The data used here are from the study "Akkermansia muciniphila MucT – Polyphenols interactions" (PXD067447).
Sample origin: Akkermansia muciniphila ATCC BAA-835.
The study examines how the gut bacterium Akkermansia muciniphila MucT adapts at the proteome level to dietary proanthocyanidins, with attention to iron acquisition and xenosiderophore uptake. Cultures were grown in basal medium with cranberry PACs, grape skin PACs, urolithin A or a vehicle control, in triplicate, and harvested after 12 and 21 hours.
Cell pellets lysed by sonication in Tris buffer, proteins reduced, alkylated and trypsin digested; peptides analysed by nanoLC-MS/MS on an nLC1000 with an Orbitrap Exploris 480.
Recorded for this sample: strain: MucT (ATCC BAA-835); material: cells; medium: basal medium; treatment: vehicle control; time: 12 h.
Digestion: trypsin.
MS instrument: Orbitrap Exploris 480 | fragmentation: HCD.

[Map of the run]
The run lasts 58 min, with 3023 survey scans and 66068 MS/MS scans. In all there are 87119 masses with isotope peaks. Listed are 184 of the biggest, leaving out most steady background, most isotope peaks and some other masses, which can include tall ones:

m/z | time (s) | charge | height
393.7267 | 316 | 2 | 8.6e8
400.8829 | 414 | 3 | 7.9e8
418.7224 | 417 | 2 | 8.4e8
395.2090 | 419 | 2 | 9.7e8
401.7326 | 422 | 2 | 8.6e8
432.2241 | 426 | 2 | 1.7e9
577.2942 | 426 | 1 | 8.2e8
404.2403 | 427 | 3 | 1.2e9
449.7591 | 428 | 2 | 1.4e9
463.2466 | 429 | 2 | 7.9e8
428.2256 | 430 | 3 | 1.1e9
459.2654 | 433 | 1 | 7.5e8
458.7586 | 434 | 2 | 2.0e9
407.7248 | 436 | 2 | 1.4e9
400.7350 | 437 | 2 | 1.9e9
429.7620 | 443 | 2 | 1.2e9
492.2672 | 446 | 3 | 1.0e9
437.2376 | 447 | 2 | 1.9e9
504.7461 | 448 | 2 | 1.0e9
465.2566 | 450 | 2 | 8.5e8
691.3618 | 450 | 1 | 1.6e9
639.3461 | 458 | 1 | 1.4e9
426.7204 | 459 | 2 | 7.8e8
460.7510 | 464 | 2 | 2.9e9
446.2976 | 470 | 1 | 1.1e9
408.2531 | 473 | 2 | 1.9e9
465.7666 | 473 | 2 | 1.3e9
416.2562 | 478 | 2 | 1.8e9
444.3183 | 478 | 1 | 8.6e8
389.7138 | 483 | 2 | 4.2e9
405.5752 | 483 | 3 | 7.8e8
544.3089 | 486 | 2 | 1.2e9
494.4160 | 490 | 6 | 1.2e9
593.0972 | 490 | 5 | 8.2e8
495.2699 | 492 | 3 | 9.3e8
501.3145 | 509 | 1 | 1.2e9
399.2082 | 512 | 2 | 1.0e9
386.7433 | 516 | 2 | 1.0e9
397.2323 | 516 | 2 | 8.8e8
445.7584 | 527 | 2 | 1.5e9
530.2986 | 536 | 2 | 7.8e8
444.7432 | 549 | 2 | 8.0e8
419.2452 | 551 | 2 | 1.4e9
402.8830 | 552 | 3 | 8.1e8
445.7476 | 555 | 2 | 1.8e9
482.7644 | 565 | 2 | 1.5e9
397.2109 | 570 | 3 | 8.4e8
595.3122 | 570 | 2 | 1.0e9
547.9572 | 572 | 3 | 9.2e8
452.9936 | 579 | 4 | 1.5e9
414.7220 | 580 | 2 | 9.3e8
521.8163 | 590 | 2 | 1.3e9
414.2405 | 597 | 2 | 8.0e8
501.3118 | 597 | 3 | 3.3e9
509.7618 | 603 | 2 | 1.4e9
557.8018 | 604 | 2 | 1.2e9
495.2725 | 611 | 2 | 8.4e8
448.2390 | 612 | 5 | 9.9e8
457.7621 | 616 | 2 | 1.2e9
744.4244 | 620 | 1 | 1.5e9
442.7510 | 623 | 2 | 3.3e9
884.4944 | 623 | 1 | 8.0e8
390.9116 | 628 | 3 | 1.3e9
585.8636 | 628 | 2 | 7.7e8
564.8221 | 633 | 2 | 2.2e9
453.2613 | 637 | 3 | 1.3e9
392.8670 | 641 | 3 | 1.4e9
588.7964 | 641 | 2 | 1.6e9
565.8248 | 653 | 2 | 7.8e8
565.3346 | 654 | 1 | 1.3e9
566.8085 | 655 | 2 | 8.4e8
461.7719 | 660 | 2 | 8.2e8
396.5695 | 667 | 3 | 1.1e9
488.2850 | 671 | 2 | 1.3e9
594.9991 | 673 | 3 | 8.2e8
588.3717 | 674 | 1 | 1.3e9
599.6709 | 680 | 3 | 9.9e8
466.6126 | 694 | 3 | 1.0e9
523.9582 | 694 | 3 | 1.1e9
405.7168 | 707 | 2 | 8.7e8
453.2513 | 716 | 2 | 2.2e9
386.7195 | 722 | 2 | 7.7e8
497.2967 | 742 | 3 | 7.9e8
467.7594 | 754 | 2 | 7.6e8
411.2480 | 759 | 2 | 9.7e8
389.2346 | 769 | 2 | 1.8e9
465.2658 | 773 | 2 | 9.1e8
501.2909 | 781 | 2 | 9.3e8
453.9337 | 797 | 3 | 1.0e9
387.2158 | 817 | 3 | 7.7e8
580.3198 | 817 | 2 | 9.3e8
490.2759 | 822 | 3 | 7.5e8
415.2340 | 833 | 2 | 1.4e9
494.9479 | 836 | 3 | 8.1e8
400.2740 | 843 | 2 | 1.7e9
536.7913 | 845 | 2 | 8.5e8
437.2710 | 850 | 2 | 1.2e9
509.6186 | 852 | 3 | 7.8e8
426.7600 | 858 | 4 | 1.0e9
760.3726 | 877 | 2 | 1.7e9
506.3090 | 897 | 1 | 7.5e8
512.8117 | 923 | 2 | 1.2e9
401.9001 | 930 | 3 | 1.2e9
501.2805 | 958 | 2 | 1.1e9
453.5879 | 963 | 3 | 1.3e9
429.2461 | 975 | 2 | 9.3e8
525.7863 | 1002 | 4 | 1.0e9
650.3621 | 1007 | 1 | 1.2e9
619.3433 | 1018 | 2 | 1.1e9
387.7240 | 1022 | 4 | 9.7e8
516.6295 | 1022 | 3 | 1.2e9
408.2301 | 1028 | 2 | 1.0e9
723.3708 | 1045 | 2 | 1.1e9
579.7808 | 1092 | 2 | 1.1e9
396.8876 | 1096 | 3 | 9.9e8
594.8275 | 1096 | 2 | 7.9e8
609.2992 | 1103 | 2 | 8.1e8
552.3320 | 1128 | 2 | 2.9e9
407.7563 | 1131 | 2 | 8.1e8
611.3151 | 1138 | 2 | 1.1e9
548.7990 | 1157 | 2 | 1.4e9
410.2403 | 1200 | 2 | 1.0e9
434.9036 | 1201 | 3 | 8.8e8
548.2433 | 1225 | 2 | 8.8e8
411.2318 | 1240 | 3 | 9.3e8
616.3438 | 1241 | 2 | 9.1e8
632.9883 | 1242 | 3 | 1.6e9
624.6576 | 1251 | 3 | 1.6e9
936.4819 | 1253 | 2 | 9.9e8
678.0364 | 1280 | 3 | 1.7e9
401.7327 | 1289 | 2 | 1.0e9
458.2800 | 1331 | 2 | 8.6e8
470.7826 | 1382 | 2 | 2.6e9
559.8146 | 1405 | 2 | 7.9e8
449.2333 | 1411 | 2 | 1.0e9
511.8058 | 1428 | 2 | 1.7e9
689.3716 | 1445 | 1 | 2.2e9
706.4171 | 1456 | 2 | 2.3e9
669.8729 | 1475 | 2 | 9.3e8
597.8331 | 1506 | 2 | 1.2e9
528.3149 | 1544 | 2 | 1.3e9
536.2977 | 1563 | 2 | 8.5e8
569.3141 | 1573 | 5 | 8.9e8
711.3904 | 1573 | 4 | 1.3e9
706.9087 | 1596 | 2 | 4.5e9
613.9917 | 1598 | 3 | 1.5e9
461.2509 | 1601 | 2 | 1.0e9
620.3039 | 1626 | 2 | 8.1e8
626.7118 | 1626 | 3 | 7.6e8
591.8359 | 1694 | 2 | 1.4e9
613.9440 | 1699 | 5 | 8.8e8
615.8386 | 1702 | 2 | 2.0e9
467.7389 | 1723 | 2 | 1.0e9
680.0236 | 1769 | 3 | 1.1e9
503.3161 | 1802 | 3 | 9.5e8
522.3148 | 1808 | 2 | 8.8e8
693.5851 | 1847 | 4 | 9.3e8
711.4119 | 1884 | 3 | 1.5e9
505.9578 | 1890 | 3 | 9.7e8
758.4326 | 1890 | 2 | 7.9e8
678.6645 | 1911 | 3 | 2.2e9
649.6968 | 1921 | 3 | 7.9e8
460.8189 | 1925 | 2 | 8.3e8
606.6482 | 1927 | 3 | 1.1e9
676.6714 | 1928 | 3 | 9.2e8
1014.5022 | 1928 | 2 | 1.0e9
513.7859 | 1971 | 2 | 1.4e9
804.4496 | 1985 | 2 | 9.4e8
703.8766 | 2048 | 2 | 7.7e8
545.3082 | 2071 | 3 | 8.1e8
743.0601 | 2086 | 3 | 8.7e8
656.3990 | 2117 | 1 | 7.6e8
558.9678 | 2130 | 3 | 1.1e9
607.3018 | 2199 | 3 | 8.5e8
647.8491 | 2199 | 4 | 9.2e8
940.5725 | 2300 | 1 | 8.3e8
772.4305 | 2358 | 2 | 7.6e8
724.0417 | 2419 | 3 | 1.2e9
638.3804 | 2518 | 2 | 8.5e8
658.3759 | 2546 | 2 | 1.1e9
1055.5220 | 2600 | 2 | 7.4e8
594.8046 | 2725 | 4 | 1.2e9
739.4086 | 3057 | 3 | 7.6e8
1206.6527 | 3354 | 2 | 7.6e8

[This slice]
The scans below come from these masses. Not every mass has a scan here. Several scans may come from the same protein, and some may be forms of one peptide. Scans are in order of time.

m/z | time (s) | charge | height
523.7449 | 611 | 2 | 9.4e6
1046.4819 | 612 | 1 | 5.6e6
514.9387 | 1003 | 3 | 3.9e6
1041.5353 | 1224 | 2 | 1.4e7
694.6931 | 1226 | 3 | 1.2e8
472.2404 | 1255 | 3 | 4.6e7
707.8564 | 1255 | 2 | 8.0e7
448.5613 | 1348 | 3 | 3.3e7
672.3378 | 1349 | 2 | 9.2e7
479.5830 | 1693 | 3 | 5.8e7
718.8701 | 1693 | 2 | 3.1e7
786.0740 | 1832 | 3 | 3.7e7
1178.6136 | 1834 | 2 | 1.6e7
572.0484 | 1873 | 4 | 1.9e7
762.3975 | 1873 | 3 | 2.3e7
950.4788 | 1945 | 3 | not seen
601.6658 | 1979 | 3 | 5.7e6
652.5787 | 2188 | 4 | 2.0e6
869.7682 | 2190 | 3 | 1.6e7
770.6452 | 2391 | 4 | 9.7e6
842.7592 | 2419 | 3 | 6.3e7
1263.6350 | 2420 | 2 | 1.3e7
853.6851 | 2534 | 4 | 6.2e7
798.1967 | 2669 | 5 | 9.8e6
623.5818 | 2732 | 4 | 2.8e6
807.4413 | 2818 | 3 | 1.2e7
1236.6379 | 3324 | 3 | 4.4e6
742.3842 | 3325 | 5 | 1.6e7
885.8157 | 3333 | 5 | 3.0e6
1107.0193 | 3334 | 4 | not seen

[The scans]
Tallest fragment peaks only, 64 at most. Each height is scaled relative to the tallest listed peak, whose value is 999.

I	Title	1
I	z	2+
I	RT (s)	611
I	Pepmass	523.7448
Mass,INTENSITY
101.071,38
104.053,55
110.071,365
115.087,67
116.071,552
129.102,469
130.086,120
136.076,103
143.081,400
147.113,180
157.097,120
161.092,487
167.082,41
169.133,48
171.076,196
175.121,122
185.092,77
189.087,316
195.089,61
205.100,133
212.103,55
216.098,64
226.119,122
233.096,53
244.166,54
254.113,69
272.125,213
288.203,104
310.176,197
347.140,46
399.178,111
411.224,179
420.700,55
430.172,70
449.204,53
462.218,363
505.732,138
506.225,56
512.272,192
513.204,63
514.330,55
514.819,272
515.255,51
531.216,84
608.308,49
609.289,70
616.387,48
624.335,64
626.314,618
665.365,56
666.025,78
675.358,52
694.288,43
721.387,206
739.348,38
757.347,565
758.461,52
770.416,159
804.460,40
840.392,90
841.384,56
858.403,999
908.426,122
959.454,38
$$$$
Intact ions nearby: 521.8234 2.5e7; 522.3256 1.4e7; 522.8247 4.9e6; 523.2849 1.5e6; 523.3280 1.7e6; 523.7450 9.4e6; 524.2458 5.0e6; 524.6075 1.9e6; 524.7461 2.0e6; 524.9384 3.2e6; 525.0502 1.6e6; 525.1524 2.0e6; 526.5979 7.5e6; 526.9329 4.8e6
Hits:
#1 STTMNTTYK (confidence 0.99)
Assignments: y7 858.403, y5 626.314, a2 161.092, y1-H2O 129.102, b2 189.087, b3-H2O 272.125, y2 310.176, b2-H2O 171.076, y4 512.272, y1 147.113, y3 411.224, int. TM-CO 205.100, y1-NH3 130.086, immonium Y 136.076, y7-H2O 840.392, y5-NH3 609.289, int. NT 216.098, y7-NH3 841.384, y7-H2O++ 420.700, immonium M 104.053, int. TM 233.096, y5-H2O 608.308, int. TMN 347.140, y8 959.454, y6-H2O 739.348

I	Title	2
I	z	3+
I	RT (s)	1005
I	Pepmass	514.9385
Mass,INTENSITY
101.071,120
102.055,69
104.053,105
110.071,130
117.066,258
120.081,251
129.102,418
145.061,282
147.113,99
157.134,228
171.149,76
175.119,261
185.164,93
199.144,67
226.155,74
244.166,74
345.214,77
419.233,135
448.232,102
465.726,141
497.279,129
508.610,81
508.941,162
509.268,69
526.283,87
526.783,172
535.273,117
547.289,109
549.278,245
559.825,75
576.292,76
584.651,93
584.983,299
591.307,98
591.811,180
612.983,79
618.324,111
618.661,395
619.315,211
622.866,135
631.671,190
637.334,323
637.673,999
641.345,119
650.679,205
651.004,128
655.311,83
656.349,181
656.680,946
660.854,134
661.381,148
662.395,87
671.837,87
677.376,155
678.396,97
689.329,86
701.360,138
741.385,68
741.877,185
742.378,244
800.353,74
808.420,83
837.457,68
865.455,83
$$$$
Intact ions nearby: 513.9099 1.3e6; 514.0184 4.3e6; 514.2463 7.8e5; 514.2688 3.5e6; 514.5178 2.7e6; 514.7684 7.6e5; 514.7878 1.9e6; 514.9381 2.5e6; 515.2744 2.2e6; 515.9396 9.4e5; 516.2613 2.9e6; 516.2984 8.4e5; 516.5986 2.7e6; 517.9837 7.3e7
Hits:
#1 GGFVIC[Propionamide]KEEYAKK (confidence 0.30)
Assignments: y1-H2O 129.102, immonium F 120.081, y9++ 591.811, precursor-H2O+++ 508.941, y10++ 641.345, y8++ 535.273, y1 147.113, immonium E 102.055, precursor-NH3+++ 509.268

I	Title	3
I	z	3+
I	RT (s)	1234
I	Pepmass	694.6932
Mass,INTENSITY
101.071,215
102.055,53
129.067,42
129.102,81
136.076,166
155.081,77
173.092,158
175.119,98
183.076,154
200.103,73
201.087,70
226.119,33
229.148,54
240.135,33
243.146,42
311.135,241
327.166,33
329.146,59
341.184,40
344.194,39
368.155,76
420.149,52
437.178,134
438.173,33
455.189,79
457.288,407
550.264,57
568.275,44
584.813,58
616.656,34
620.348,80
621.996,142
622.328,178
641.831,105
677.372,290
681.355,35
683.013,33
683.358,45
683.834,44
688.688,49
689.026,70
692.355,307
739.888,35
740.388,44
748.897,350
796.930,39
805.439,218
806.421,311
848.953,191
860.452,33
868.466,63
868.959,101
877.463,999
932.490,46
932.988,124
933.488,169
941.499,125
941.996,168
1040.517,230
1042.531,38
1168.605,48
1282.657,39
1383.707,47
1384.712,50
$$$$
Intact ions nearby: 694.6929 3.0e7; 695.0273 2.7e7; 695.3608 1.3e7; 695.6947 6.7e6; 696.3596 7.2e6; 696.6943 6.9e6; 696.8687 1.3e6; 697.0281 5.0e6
Hits:
#1 EAQGSLLTNKYAEGYPGKR (confidence 0.99)
Assignments: y4 457.288, y13++ 748.897, y7 806.421, y12++ 692.355, y6 677.372, b3-H2O 311.135, y9 1040.517, y14++ 805.439, immonium Q 101.071, y15++ 848.953, y17-NH3++ 13C 933.488, y17++ 13C 941.996, immonium Y 136.076, a2 173.092, b2-H2O 183.076, y17++ 941.499, y17-NH3++ 932.988, y11++ 641.831, y16-NH3++ 868.959, y1 175.119, y5 620.348, b5-H2O 455.189, int. PG 155.081, b4-H2O 368.155, int. AQ 200.103, b2 201.087, precursor-H2O+++ 13C 689.026, y16-H2O++ 868.466, b3 329.146, y10++ 584.813, y4++ 229.148, a1 102.055, y12 13C 1384.712, precursor-H2O+++ 688.688, y10 1168.605, y12 1383.707, y17-H2O++ 932.490, y12-NH3++ 683.834, y13-NH3++ 740.388, b6-H2O 568.275, int. NK 243.146, y11 1282.657, int. TNK 344.194, y14-NH3++ 796.930, y13-H2O++ 739.888, b7-H2O 681.355

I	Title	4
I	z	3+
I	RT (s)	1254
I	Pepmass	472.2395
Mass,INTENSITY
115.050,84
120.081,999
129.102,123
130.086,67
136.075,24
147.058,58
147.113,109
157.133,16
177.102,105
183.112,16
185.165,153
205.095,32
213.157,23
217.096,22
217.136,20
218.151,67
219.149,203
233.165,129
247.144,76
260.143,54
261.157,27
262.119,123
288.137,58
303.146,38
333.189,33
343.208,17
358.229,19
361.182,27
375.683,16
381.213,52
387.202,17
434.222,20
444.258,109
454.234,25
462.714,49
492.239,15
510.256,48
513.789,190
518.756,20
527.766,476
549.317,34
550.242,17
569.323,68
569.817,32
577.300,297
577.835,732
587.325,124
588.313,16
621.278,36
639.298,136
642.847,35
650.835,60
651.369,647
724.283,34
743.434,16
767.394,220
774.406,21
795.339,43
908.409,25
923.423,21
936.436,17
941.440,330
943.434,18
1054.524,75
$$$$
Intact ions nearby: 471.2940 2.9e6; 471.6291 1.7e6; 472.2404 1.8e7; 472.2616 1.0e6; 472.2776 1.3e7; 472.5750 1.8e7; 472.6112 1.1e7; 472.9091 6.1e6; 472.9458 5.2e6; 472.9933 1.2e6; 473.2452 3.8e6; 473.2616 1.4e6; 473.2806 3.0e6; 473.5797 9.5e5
Hits:
#1 GGFVIC[Propionamide]KEEYAK (confidence 0.90)
Assignments: immonium F 120.081, y8++ 527.766, y7 941.440, y9++ 577.300, y6 767.394, int. FV-CO 219.149, y5 639.298, y1-H2O 129.102, b3 262.119, y1 147.113, int. GF-CO 177.102, b2 115.050, int. FV 247.144, y8 1054.524, y1-NH3 130.086, y2 218.151, y10++ 650.835, int. IC[Propionamide] 288.137, int. IC[Propionamide]-CO 260.143, y3 381.213, y7-NH3++ 462.714, y4 510.256, int. GF 205.095, immonium Y 136.075, y7-H2O 923.423, y8-H2O++ 518.756, y10+++ 434.222, y6-NH3++ 375.683

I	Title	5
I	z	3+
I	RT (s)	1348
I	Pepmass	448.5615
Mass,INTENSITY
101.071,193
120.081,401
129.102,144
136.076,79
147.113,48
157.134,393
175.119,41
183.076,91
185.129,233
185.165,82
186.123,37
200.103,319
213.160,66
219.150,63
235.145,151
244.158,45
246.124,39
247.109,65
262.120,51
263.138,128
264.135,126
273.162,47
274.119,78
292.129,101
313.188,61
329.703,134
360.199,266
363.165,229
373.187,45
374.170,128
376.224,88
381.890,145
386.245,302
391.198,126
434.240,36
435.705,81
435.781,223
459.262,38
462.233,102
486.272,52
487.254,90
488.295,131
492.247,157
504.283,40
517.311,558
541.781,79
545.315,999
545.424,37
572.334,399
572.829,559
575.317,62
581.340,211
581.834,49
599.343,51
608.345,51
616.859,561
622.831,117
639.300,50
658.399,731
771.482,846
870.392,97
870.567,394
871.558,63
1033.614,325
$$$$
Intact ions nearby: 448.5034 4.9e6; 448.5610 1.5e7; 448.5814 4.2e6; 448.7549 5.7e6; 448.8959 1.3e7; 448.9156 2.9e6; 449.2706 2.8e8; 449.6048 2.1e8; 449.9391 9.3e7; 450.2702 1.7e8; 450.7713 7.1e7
Relative to scan 4, the neutral mass is about 71.03 Da lighter. The peaks in common include scan 4's b3, y1 and y5. Shifted by that mass, divided by the ion's charge: that scan's y8++ to 492.247, y9++ to 541.781.
Hits:
#1 GGFVICKEEYAK (confidence 0.90)
Assignments: immonium F 120.081, y8++ 492.247, y1-H2O 129.102, y7++ 435.705, y9++ 541.781, immonium Y 136.076, b3 262.120, y5 639.300, y1 147.113

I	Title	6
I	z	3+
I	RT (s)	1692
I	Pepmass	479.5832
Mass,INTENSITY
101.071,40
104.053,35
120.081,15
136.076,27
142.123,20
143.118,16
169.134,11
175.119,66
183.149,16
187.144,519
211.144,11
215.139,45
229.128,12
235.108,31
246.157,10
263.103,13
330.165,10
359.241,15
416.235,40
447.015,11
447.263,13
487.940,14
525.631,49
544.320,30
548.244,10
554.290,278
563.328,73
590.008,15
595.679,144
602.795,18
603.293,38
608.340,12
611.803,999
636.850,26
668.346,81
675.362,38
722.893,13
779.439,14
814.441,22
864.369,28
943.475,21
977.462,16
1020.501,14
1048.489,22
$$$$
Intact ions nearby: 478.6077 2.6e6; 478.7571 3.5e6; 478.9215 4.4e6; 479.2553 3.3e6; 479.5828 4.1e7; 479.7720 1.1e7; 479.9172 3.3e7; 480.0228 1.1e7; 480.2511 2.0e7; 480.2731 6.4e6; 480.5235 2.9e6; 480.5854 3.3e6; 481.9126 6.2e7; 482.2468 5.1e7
Hits:
#1 TIDFERMGQIAR (confidence 0.99)
Assignments: y10++ 611.803, a2 187.144, y9++ 554.290, y11++ 668.346, y1 175.119, b2 215.139, immonium Q 101.071, y7++ 416.235, y10-NH3++ 603.293, y6 675.362, immonium M 104.053, int. DF-CO 235.108, y5 544.320, y7-NH3 814.441, y8-NH3 943.475, y10-H2O++ 602.795, immonium F 120.081, y3 359.241, int. DF 263.103, y2-NH3 229.128, b3 330.165, y2 246.157, int. DFER 548.244

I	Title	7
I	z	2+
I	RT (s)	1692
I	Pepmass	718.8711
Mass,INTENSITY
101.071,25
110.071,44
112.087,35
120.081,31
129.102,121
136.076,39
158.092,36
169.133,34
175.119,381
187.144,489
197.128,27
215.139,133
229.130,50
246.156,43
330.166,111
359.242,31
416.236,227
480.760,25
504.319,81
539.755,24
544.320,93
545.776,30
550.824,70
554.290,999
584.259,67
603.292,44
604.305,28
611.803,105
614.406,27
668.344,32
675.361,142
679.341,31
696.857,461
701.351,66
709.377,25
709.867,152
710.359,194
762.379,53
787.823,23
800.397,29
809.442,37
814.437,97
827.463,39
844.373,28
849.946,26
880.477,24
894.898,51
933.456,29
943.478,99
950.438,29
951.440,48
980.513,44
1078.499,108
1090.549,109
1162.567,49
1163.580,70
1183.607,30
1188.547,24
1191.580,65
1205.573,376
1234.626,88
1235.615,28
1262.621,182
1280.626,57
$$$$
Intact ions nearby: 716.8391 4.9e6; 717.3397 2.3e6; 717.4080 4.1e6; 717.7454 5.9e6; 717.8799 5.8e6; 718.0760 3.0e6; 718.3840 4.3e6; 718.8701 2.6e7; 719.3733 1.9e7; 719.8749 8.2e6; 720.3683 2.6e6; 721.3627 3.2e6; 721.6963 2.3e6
Same neutral mass as scan 6, at another charge and at about the same time. Shared peaks include that scan's y2, y3, y5, y6, y7++, y9++, y10++ and y11++.
Hits:
#1 TIDFERMGQIAR (confidence 0.99)
Assignments: y9++ 554.290, a2 187.144, y1 175.119, y10-NH3 1205.573, y7++ 416.236, precursor-NH3++ 710.359, b11 1262.621, precursor-H2O++ 709.867, y6 675.361, b2 215.139, b3 330.166, y9-NH3 1090.549, b9 1078.499, y10++ 611.803, y8-NH3 943.478, y7-NH3 814.437, y5 544.320, a11 1234.626, b10 1191.580, b6 762.379, y2-NH3 229.130, y10-NH3++ 603.292, y2 246.156, y1-NH3 158.092, immonium R-NH3 112.087, y11++ 668.344, immonium F 120.081, y3 359.242, y9-NH3++ 545.776, b8 950.438, b2-H2O 197.128, immonium Q 101.071, y8++ 480.760, b9++ 539.755

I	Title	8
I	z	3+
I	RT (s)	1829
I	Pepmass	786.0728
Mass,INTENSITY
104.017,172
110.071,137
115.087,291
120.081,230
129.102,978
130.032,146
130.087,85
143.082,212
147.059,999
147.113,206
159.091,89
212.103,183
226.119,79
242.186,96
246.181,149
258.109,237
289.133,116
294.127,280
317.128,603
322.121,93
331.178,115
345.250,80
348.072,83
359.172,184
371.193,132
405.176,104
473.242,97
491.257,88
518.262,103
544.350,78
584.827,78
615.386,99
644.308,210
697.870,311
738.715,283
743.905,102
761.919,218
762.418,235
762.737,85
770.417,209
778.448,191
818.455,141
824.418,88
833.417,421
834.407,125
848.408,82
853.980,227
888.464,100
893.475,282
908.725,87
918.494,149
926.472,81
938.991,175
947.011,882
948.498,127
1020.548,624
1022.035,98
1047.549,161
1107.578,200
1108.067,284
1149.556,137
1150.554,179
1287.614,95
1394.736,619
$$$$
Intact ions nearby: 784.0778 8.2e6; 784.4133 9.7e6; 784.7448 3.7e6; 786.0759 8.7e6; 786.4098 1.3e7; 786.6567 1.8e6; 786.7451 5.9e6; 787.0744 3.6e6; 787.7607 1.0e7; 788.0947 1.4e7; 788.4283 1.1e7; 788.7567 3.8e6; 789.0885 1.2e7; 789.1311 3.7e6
Hits:
#1 AAC[Propionamide]FGEALKPEFKDYAAQVVK (confidence 0.90)
Assignments: y1-H2O 129.102, y17++ 947.011, y18++ 1020.548, y12 1394.736, b3 317.128, y12++ 697.870, a2 115.087, y19+++ 738.715, y8 893.475, int. C[Propionamide]F-CO 294.127, int. GEA 258.109, y13++ 13C 762.418, immonium F 120.081, y15++ 853.980, y13++ 761.919, b2 143.082, y1 147.113, y19++ 1107.578, y7 778.448, y2 246.181, y16++ 918.494, y14++ 818.455, int. GEAL 371.193, a3 289.133, int. FGEA 405.176, y6 615.386, int. LK 242.186, int. C[Propionamide]F 322.121, y1-NH3 130.087, y3 345.250, y10++ 584.827, y5 544.350

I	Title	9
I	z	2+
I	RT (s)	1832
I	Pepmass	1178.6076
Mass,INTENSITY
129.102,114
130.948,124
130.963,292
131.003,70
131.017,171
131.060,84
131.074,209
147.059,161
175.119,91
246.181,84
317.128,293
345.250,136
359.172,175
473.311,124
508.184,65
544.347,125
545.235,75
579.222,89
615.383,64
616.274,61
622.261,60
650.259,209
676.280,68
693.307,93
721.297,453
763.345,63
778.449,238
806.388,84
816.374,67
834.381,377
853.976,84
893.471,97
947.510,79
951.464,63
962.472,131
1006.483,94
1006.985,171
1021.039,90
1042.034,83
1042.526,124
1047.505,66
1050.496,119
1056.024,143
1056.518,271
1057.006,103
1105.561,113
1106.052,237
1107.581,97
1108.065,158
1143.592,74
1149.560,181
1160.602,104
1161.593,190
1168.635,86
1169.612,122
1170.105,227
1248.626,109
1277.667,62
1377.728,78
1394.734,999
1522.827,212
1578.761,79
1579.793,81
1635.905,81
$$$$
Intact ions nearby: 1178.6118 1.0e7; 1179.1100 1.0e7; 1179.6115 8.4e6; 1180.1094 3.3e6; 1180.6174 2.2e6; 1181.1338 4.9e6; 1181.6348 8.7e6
The same neutral mass as scan 8, at another charge and at about the same time. The peaks in common include scan 8's y3, y5, y6, y7, y8, y12, y15++ and y19++.
Hits:
#1 AAC[Propionamide]FGEALKPEFKDYAAQVVK (confidence 0.75)
Assignments: y12 1394.734, b7 721.297, b8 834.381, b3 317.128, b19++ 13C 1056.518, y7 778.449, precursor-NH3++ 1170.105, y13 1522.827, b6 650.259, b18++ 13C 1006.985, b19++ 1056.024, y3 345.250, b9 962.472, y5 544.347, y4 473.311, precursor-H2O++ 1169.612, y1-H2O 129.102, b20++ 1105.561, y8 893.471, y19++ 1107.581, b18++ 1006.483, a7 693.307, y10 1168.635, y15++ 853.976, a8 806.388, y2 246.181, y14 1635.905, b14 1578.761, b8-H2O 816.374, b19-NH3++ 1047.505, int. C[Propionamide]FGE 508.184, y6 615.383

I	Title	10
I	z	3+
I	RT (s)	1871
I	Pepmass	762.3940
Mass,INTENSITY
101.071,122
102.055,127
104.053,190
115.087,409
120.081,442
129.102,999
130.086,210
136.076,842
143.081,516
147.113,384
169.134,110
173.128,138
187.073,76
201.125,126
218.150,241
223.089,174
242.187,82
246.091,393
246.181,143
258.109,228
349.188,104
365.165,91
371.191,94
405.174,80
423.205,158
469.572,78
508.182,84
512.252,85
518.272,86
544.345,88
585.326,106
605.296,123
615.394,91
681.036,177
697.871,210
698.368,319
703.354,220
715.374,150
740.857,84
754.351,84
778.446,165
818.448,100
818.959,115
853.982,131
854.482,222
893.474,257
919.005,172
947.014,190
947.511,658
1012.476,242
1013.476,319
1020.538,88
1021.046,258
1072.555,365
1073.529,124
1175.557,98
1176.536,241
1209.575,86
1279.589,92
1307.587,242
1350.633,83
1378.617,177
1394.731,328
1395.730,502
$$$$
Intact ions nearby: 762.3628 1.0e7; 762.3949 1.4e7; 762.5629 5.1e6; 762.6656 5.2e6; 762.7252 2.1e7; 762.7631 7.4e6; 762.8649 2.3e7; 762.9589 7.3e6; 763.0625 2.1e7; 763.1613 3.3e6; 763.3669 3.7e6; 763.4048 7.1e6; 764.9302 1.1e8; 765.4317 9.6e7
Compared with scan 8, the neutral mass is about 71.04 Da lighter. The peaks in common include that scan's y5, y7, y8, y12, y12++, y15++, y17++ and y18++. Shifted by that mass: scan 8's b3 to 246.091.
Hits:
#1 AACFGEALKPEFKDYAAQVVK (confidence 0.99)
Assignments: y1-H2O 129.102, immonium Y 136.076, b2 143.081, y12 13C 1395.730, immonium F 120.081, a2 115.087, b3 246.091, y1 147.113, y12 1394.731, y12++ 13C 698.368, y8 893.474, int. GEA 258.109, y15++ 13C 854.482, y1-NH3 130.086, y12++ 697.871, y17++ 947.014, y7 778.446, y2 246.181, y3++ 173.128, y15++ 853.982, immonium E 102.055, immonium Q 101.071, int. GEAL 371.191, y5 544.345, y18++ 1020.538, int. FGEA 405.174

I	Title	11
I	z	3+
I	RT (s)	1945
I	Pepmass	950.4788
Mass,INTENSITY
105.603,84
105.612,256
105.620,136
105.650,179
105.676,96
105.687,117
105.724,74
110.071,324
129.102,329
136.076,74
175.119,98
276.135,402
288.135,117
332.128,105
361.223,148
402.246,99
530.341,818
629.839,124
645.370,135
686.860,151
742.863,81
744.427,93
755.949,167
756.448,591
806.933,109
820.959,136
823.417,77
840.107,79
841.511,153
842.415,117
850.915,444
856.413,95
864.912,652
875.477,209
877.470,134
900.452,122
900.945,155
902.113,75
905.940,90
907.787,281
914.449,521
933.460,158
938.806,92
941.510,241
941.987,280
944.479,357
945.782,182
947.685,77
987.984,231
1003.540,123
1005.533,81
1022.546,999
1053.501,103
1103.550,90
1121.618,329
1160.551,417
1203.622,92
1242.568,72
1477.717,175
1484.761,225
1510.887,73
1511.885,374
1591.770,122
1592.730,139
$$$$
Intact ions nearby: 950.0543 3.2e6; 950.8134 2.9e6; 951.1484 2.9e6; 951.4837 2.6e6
Hits:
#1 MAELGFRVVSNGTDNHVFMVDLRNK (confidence 0.90)
Assignments: y8 1022.546, y4 530.341, b16++ 864.912, b17++ 914.449, b21++ 1160.551, precursor-H2O+++ 944.479, y9 1121.618, y1-H2O 129.102, immonium H 110.071, b18++ 987.984, y7 875.477, b14 1477.717, y11++ 686.860, y5 645.370, y10++ 629.839, b9 1003.540, b15 1591.770, b3 332.128, b19++ 1053.501, b17-NH3++ 905.940, y8-NH3 1005.533, y22+++ 840.107, y14++ 823.417

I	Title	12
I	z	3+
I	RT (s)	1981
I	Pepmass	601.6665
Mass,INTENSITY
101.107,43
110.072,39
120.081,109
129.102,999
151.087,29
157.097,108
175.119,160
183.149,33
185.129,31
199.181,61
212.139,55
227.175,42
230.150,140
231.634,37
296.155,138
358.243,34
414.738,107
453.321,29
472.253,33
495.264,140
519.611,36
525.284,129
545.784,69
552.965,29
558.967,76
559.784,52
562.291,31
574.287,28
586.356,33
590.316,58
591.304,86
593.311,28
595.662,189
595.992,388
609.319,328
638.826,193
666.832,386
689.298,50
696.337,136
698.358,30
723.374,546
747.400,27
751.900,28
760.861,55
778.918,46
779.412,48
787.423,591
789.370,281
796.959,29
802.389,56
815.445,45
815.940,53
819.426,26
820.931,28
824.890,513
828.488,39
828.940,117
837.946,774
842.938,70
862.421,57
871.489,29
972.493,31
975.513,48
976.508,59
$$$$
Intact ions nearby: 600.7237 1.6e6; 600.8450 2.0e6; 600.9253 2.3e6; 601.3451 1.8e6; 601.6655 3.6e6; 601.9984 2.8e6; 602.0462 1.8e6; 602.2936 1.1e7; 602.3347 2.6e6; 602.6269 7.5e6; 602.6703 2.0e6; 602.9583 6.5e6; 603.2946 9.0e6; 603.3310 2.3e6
Hits: unknown

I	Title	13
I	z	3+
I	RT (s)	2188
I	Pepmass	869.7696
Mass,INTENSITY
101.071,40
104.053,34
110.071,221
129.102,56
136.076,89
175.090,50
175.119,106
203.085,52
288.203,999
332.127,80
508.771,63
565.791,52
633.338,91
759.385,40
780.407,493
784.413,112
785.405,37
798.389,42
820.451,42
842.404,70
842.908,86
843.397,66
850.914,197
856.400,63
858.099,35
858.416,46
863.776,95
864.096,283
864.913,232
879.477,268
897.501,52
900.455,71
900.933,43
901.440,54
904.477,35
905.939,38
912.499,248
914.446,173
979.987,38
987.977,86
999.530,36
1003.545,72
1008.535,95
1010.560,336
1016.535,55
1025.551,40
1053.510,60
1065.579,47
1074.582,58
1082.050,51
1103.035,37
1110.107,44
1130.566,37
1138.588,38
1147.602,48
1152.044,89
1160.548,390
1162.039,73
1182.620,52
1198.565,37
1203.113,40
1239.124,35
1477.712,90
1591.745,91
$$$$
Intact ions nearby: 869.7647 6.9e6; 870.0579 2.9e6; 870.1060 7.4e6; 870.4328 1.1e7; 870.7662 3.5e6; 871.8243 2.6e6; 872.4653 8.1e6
Against scan 11, the neutral mass is about 242.13 Da lighter. The peaks in common include scan 11's b9, b14, b15, b16++, b17++, b18++, b19++ and b21++. Moved by the same mass, divided by the ion's charge: that scan's y7 to 633.338 (y5 here), y8 to 780.407 (y6 here), y9 to 879.477 (y7 here), y10++ to 508.771 (y8++ here), y11++ to 565.791 (y9++ here).
Hits:
#1 MAELGFRVVSNGTDNHVFMVDLR (confidence 0.99)
Assignments: y2 288.203, y6 780.407, b21++ 1160.548, precursor-NH3+++ 864.096, y7 879.477, b16++ 864.913, immonium H 110.071, b17++ 914.446, y1 175.119, y5 633.338, b15 1591.745, b14 1477.712, b21-NH3++ 1152.044, b18++ 987.977, b3 332.127, b9 1003.545, y8++ 508.771, b16-NH3++ 856.400, b19++ 1053.510, y8 1016.535, y9++ 565.791, b2 203.085, y19++ 1082.050, a2 175.090, y21++ 1203.113, b17-NH3++ 905.939, y20++ 1138.588, b20++ 1103.035, b8 904.477, immonium M 104.053

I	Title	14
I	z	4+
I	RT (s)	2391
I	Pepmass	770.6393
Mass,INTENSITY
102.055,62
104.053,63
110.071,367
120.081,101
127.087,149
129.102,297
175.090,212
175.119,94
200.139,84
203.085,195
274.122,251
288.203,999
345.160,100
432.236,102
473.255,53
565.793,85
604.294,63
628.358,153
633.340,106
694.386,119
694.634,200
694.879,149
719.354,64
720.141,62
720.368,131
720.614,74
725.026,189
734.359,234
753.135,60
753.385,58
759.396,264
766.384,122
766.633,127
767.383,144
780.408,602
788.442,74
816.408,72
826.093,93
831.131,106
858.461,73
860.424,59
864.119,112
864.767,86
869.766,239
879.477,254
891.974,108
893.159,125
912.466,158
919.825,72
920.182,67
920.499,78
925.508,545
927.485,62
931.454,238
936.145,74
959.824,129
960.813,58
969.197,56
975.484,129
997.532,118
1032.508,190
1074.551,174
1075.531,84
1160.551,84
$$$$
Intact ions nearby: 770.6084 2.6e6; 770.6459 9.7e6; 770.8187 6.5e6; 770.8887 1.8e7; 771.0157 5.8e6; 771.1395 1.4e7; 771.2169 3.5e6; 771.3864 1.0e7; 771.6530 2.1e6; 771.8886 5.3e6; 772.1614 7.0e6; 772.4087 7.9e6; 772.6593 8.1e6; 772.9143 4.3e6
Against scan 13, the neutral mass is about 472.24 Da heavier. Shared peaks include scan 13's y1, y2, y5, y6, y7 and y9++.
Hits:
#1 AMAAKMAELGFRVVSNGTDNHVFMVDLR (confidence 0.90)
Assignments: y2 288.203, y6 780.408, immonium H 110.071, y20+++ 759.396, y7 879.477, b3 274.122, y23+++ 869.766, b26+++ 931.454, b21+++ 734.359, a2 175.090, b2 203.085, b20++ 1032.508, y24+++ 912.466, b22+++ 767.383, y26+++ 959.824, b19++ 975.484, precursor-NH3++++ 13C 766.633, precursor-NH3++++ 766.384, y5 633.340, immonium F 120.081, b4 345.160, y1 175.119, y22+++ 826.093, y9++ 565.793, int. AK 200.139, y25+++ 936.145, b23+++ 816.408, immonium M 104.053, b6 604.294, immonium E 102.055, b5 473.255

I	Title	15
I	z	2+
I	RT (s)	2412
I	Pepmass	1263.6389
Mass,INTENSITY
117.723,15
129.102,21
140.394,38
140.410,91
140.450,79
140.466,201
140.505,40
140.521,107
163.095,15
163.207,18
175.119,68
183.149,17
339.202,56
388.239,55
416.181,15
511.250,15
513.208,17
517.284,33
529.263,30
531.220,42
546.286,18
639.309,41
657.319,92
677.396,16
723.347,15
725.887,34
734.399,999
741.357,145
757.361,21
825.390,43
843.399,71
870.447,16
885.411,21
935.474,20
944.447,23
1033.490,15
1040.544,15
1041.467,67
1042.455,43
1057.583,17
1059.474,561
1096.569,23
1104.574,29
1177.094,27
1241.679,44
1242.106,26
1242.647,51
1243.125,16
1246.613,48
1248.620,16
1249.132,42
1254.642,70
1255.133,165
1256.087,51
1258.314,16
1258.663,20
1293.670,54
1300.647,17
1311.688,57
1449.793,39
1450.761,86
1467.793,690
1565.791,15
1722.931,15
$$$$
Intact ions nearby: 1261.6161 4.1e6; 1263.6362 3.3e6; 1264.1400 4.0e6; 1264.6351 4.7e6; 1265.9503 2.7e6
Hits:
#1 SSGSPLQWTDPELAGLIQEEGRR (confidence 0.99)
Assignments: y13++ 734.399, y13 1467.793, b10 1059.474, int. PLQWTD 741.357, b7 657.319, y13-NH3 1450.761, b8 843.399, y1 175.119, b10-H2O 1041.467, int. PLQ 339.202, y3 388.239, b10-NH3 1042.455, b8-H2O 825.390, int. QWTD 531.220, b7-H2O 639.309, y13-H2O 1449.793, y13-NH3++ 725.887, y4 517.284, b6 529.263, y19++ 1104.574, b9 944.447, y6-NH3 757.361, y16++ 935.474, y9 1057.583, y7-NH3 870.447, y14-NH3 1565.791, b6-H2O 511.250, b5 416.181, y9-NH3 1040.544

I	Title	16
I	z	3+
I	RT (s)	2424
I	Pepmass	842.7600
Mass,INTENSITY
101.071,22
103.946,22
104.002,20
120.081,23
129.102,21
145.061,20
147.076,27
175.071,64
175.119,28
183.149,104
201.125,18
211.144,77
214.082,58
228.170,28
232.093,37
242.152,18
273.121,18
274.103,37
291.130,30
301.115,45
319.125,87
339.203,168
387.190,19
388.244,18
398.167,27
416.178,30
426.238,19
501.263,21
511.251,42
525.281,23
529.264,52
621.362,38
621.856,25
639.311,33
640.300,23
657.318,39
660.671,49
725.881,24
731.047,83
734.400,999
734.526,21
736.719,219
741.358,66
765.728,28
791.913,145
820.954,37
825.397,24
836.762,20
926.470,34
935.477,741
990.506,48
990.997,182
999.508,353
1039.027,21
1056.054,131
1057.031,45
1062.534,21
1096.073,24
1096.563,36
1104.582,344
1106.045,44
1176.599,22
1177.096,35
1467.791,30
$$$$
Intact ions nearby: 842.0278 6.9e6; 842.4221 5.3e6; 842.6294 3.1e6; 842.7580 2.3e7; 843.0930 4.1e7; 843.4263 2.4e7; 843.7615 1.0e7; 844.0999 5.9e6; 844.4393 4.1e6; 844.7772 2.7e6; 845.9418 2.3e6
The same neutral mass as scan 15, in a different charge state and at about the same time. Shared peaks include that scan's b6, b7, y1, y3, y13, y13++, y16++ and y19++.
Hits:
#1 SSGSPLQWTDPELAGLIQEEGRR (confidence 0.99)
Assignments: y13++ 734.400, y16++ 935.477, y17++ 999.508, y19++ 1104.582, y17-NH3++ 990.997, int. PLQ 339.203, y14++ 791.913, y18++ 1056.054, int. PL-CO 183.149, b4 319.125, int. PL 211.144, int. PLQWTD 741.358, b2 175.071, b3-H2O 214.082, b6 529.264, y17-H2O++ 990.506, b4-H2O 301.115, b6-H2O 511.251, b7 657.318, b3 232.093, y16-H2O++ 926.470, b7-H2O 639.311, a4 291.130, b5 416.178, y13 1467.791, y20+++ 765.728, y1 175.119, b5-H2O 398.167, a2 147.076, y19-NH3++ 1096.073, b8-H2O 825.397, y13-NH3++ 725.881, int. PLQW 525.281, b7-NH3 640.300, immonium Q 101.071, int. SG 145.061, precursor-H2O+++ 836.762, int. SPLQ 426.238, int. LQ 242.152, y3 388.244

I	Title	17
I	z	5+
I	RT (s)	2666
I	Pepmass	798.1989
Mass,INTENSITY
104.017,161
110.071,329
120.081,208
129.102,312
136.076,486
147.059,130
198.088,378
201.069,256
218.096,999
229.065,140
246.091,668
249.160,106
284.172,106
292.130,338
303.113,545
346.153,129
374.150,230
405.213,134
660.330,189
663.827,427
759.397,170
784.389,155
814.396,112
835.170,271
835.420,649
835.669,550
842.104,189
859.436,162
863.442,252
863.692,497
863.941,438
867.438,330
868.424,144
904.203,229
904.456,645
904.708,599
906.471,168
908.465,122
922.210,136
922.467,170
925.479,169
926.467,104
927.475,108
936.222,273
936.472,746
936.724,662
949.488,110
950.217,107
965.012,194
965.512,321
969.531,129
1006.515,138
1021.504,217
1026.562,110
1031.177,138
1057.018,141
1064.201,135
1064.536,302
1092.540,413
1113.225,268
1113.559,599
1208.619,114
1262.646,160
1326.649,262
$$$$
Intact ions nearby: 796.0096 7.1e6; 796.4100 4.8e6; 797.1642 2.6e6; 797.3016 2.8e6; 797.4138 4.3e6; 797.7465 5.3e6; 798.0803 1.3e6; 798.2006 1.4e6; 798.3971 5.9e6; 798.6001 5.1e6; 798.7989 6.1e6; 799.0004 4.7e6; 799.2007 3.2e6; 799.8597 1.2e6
Hits:
#1 AC[Propionamide]GAYLFVDMAHIAGLVAGGQHPNPVPHADFVSSTTHK (confidence 0.40)
Assignments: a2 218.096, b2 246.091, y32+++ 13C 1113.559, b3 303.113, immonium Y 136.076, y12++ 663.827, y10 1092.540, int. GAY 292.130, y16++ 867.438, immonium H 110.071, y1-H2O 129.102, y31+++ 13C 1064.536, y32+++ 1113.225, y12 1326.649, b4 374.150, y9 1021.504, immonium F 120.081, y6 660.330, y25+++ 842.104, y7 759.397, y27+++ 925.479, y8 906.471, y25++ 1262.646, b23+++ 784.389, y20++ 1057.018, y30+++ 1031.177, y31+++ 1064.201, int. GAYL 405.213, a4 346.153, y2 284.172

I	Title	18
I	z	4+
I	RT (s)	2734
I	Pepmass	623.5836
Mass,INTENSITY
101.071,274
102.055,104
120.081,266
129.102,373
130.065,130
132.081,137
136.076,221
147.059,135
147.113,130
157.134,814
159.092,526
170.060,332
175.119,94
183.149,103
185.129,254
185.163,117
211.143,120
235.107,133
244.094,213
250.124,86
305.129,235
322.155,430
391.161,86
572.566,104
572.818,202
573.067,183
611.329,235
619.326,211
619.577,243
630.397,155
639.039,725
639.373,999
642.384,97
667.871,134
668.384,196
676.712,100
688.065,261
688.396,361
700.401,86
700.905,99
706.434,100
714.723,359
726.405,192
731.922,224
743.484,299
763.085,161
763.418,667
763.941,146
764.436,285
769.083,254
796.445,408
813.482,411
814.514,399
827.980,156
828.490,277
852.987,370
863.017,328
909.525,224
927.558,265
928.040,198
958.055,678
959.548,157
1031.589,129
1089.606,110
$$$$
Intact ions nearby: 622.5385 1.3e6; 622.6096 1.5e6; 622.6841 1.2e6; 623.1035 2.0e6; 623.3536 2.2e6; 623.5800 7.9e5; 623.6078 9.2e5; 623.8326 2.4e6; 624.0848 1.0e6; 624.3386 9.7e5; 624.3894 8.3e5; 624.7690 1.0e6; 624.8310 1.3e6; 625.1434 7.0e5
Hits:
#1 WYGGC[Propionamide]EVVDKVEQLAIDRVLK (confidence 0.70)
Assignments: immonium W 159.092, a2 322.155, y14++ 813.482, y7 814.514, y1-H2O 129.102, y19+++ 714.723, y15++ 863.017, y6 743.484, immonium Q 101.071, y20+++ 769.083, precursor-NH3++++ 13C 619.577, immonium Y 136.076, precursor-NH3++++ 619.326, y5 630.397, y13++ 763.941, y1 147.113, immonium E 102.055, y12++ 706.434, y17+++ 676.712, y11++ 642.384

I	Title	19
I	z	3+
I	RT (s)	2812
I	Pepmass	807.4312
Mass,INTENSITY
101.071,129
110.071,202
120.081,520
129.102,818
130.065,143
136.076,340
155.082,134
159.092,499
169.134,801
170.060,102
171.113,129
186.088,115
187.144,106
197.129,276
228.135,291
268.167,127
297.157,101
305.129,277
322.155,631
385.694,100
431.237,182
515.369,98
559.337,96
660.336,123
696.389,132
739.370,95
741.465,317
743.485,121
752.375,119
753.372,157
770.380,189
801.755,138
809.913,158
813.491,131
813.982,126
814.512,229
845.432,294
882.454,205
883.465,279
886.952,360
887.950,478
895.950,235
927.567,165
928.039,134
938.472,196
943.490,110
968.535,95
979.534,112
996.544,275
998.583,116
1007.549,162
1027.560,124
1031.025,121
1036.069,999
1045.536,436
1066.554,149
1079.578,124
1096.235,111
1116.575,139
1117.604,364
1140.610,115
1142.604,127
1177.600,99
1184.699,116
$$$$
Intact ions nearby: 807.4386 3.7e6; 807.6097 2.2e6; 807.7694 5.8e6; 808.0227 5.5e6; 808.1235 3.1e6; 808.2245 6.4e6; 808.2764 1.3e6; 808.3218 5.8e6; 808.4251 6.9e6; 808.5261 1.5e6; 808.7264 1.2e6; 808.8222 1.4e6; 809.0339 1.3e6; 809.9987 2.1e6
Hits:
#1 WYGGCEVVDKVEQLAIDRVLK (confidence 0.90)
Assignments: y19++ 1036.069, y1-H2O 129.102, a2 322.155, immonium W 159.092, y20++ 1117.604, b16-H2O++ 886.952, immonium Y 136.076, b16++ 895.950, y7 814.512, y18++ 1007.549, precursor-NH3+++ 801.755, y14++ 813.491, immonium Q 101.071, y19-NH3++ 1027.560, y6 743.485, y10 1184.699, y4 515.369

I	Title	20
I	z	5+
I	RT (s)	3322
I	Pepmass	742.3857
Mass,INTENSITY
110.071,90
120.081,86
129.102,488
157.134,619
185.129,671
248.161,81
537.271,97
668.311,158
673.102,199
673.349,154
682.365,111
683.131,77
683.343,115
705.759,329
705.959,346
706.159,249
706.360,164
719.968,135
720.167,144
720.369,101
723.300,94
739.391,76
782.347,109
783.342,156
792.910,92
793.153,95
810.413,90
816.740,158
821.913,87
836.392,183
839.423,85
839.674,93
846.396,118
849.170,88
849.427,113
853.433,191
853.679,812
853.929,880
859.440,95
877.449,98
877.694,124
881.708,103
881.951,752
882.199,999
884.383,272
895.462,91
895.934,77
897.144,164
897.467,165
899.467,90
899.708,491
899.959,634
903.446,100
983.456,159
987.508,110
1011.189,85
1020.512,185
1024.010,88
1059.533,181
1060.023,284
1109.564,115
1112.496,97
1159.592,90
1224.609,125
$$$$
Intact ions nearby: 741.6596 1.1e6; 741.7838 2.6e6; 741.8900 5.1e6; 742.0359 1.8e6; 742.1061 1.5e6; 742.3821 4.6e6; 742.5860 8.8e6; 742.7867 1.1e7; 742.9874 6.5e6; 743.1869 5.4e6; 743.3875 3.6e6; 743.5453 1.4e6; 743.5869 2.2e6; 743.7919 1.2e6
Hits:
#1 IAIGADHAGVDLKETVAELLKAWGHEVTDMGTMTK (confidence 0.90)
Assignments: b2 185.129, a2 157.134, y1-H2O 129.102, y8 884.383, b11 1020.512, y19++ 1059.533, y9 983.456, y6 668.311, y7 783.342, y15++ 846.396, y14++ 782.347, y5 537.271, y10 1112.496, immonium H 110.071, y21++ 1159.592, y18++ 1024.010, y2 248.161

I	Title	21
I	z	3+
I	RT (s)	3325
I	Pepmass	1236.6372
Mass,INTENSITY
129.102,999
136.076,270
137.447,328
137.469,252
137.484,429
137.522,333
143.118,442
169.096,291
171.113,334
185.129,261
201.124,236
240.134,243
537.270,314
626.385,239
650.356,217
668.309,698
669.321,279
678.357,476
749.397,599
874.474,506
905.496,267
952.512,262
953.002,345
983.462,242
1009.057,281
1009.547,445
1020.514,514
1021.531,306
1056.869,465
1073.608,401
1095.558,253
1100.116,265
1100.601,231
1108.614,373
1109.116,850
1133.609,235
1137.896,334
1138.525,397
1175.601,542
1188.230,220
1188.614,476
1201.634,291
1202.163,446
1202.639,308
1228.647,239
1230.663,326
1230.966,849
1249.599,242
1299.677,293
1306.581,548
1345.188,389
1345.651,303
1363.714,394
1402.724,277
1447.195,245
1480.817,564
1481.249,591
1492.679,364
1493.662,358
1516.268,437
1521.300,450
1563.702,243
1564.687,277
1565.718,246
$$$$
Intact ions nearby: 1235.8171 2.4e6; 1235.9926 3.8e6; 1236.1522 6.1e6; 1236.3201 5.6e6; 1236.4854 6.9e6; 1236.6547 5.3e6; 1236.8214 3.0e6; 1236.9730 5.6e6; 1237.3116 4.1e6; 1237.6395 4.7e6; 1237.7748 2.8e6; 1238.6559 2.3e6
Same neutral mass as scan 20, in a different charge state and at about the same time. Shared peaks include that scan's b2, b11, y5, y6 and y9.
Hits:
#1 IAIGADHAGVDLKETVAELLKAWGHEVTDMGTMTK (confidence 0.90)
Assignments: y1-H2O 129.102, b22++ 13C 1109.116, precursor-NH3+++ 1230.966, y6 668.309, b8 749.397, y12 1306.581, b11 1020.514, b7 678.357, b22++ 1108.614, y13 1492.679, y5 537.270, b20++ 1009.057, b10 905.496, b22-NH3++ 1100.116, b19++ 952.512, b2 185.129, y14 1563.702, y9 983.462, b12 1133.609

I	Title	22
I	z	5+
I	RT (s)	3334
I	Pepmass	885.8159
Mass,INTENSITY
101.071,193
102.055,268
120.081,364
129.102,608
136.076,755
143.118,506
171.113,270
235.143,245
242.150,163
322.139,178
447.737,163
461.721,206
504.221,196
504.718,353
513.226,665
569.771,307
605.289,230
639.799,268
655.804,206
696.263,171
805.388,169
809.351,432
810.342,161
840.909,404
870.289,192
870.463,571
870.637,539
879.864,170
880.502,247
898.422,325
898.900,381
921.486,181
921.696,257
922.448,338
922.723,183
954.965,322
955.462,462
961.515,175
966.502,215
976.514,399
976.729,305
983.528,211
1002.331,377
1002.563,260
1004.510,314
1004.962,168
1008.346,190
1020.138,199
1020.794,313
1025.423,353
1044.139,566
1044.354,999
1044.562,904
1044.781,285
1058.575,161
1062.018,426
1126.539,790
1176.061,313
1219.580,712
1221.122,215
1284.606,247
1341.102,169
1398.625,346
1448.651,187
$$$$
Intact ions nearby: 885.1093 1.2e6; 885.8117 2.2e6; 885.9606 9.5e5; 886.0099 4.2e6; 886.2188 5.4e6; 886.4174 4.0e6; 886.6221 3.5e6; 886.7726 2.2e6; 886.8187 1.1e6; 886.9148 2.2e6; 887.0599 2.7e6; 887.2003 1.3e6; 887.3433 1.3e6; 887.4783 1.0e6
Hits:
#1 QHNDSNLLCLASAYVDNESVEDVLDAWLHADFEGGRHER (confidence 0.99)
Assignments: y19++ 1126.539, immonium Y 136.076, y21++ 1219.580, b9++ 513.226, y16++ 13C 955.462, b7 809.351, y18++ 1062.018, y14++ 840.909, immonium F 120.081, b9-NH3++ 504.718, y24++ 1398.625, b8 922.448, y15++ 898.422, y16++ 954.965, y17++ 1004.510, y20++ 1176.061, b10++ 569.771, b12-H2O++ 639.799, immonium E 102.055, b11++ 605.289, y11++ 655.804, b8++ 461.721, y26+++ 1020.138, b9-H2O++ 504.221, a1 101.071, int. SAY 322.139, b6 696.263, y23++ 1341.102, y13++ 805.388

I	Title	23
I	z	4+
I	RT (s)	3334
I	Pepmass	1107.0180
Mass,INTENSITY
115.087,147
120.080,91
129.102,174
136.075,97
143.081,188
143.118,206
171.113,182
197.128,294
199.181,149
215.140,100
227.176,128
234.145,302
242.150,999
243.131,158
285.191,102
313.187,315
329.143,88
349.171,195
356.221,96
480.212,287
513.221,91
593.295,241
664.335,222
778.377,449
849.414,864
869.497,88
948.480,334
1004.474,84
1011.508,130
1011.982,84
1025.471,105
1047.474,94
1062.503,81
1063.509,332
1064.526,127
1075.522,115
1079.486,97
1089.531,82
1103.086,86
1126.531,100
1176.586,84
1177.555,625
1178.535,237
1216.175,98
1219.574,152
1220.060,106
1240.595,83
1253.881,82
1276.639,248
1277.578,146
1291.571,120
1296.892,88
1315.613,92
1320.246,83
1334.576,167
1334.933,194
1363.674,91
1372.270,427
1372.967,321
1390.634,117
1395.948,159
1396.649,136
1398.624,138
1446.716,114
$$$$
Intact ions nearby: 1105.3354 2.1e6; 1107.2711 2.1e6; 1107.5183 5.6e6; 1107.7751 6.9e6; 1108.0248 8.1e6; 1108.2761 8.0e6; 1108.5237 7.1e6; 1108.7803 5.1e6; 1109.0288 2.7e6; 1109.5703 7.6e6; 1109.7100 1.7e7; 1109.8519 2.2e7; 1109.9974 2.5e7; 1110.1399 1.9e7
The same neutral mass as scan 22, at another charge and at about the same time. Shared peaks include that scan's b9++, y19++, y21++ and y24++.
Hits:
#1 QHNDSNLLCLASAYVDNESVEDVLDAWLHADFEGGRHER (confidence 0.60)
Assignments: y21++ 1219.574, y24++ 1398.624, y19++ 1126.531, immonium Y 136.075, b24++ 1315.613, b9++ 513.221, immonium F 120.080, y17++ 1004.474

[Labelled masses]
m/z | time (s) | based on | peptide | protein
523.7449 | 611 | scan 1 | STTMNTTYK | glyA
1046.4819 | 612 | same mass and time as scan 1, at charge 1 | STTMNTTYK | glyA
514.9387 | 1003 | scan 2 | GGFVIC[Propionamide]KEEYAKK (only a guess) | glyA, if the peptide is right
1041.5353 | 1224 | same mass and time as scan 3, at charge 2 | EAQGSLLTNKYAEGYPGKR | glyA
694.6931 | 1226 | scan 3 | EAQGSLLTNKYAEGYPGKR | glyA
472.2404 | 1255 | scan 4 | GGFVIC[Propionamide]KEEYAK | glyA
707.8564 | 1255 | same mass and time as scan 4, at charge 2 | GGFVIC[Propionamide]KEEYAK | glyA
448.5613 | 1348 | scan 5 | GGFVICKEEYAK | glyA
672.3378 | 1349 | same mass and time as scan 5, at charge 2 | GGFVICKEEYAK | glyA
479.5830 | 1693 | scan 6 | TIDFERMGQIAR | glyA
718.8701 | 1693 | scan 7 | TIDFERMGQIAR | glyA
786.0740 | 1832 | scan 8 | AAC[Propionamide]FGEALKPEFKDYAAQVVK | glyA
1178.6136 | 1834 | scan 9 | AAC[Propionamide]FGEALKPEFKDYAAQVVK (uncertain) | glyA, if the peptide is right
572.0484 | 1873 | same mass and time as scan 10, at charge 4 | AACFGEALKPEFKDYAAQVVK | glyA
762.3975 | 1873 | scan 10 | AACFGEALKPEFKDYAAQVVK | glyA
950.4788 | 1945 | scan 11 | MAELGFRVVSNGTDNHVFMVDLRNK | glyA
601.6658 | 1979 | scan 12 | no label | -
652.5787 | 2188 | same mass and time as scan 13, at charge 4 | MAELGFRVVSNGTDNHVFMVDLR | glyA
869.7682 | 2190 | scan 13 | MAELGFRVVSNGTDNHVFMVDLR | glyA
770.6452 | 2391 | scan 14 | AMAAKMAELGFRVVSNGTDNHVFMVDLR | glyA
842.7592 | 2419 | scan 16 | SSGSPLQWTDPELAGLIQEEGRR | glyA
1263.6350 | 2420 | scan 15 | SSGSPLQWTDPELAGLIQEEGRR | glyA
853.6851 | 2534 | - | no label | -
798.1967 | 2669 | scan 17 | AC[Propionamide]GAYLFVDMAHIAGLVAGGQHPNPVPHADFVSSTTHK (only a guess) | glyA, if the peptide is right
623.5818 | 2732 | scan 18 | WYGGC[Propionamide]EVVDKVEQLAIDRVLK (uncertain) | glyA, if the peptide is right
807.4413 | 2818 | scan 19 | WYGGCEVVDKVEQLAIDRVLK | glyA
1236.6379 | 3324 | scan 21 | IAIGADHAGVDLKETVAELLKAWGHEVTDMGTMTK | glyA
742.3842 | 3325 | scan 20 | IAIGADHAGVDLKETVAELLKAWGHEVTDMGTMTK | glyA
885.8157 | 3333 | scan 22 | QHNDSNLLCLASAYVDNESVEDVLDAWLHADFEGGRHER | glyA
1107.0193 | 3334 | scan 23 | QHNDSNLLCLASAYVDNESVEDVLDAWLHADFEGGRHER (uncertain) | glyA, if the peptide is right

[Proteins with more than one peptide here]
- Scans 1, 3, 4, 5, 6, 7, 8, 10, 11, 13, 14, 15, 16, 19, 20, 21 and 22: 12 peptides of Serine hydroxymethyltransferase (glyA, B2UM06). These scans cover residues 2-45, 105-143, 148-170, 190-229, 326-337, 382-393, 416-436 and 440-469 of its 566 residues. Scans 2, 9, 17, 18 and 23 may belong here too.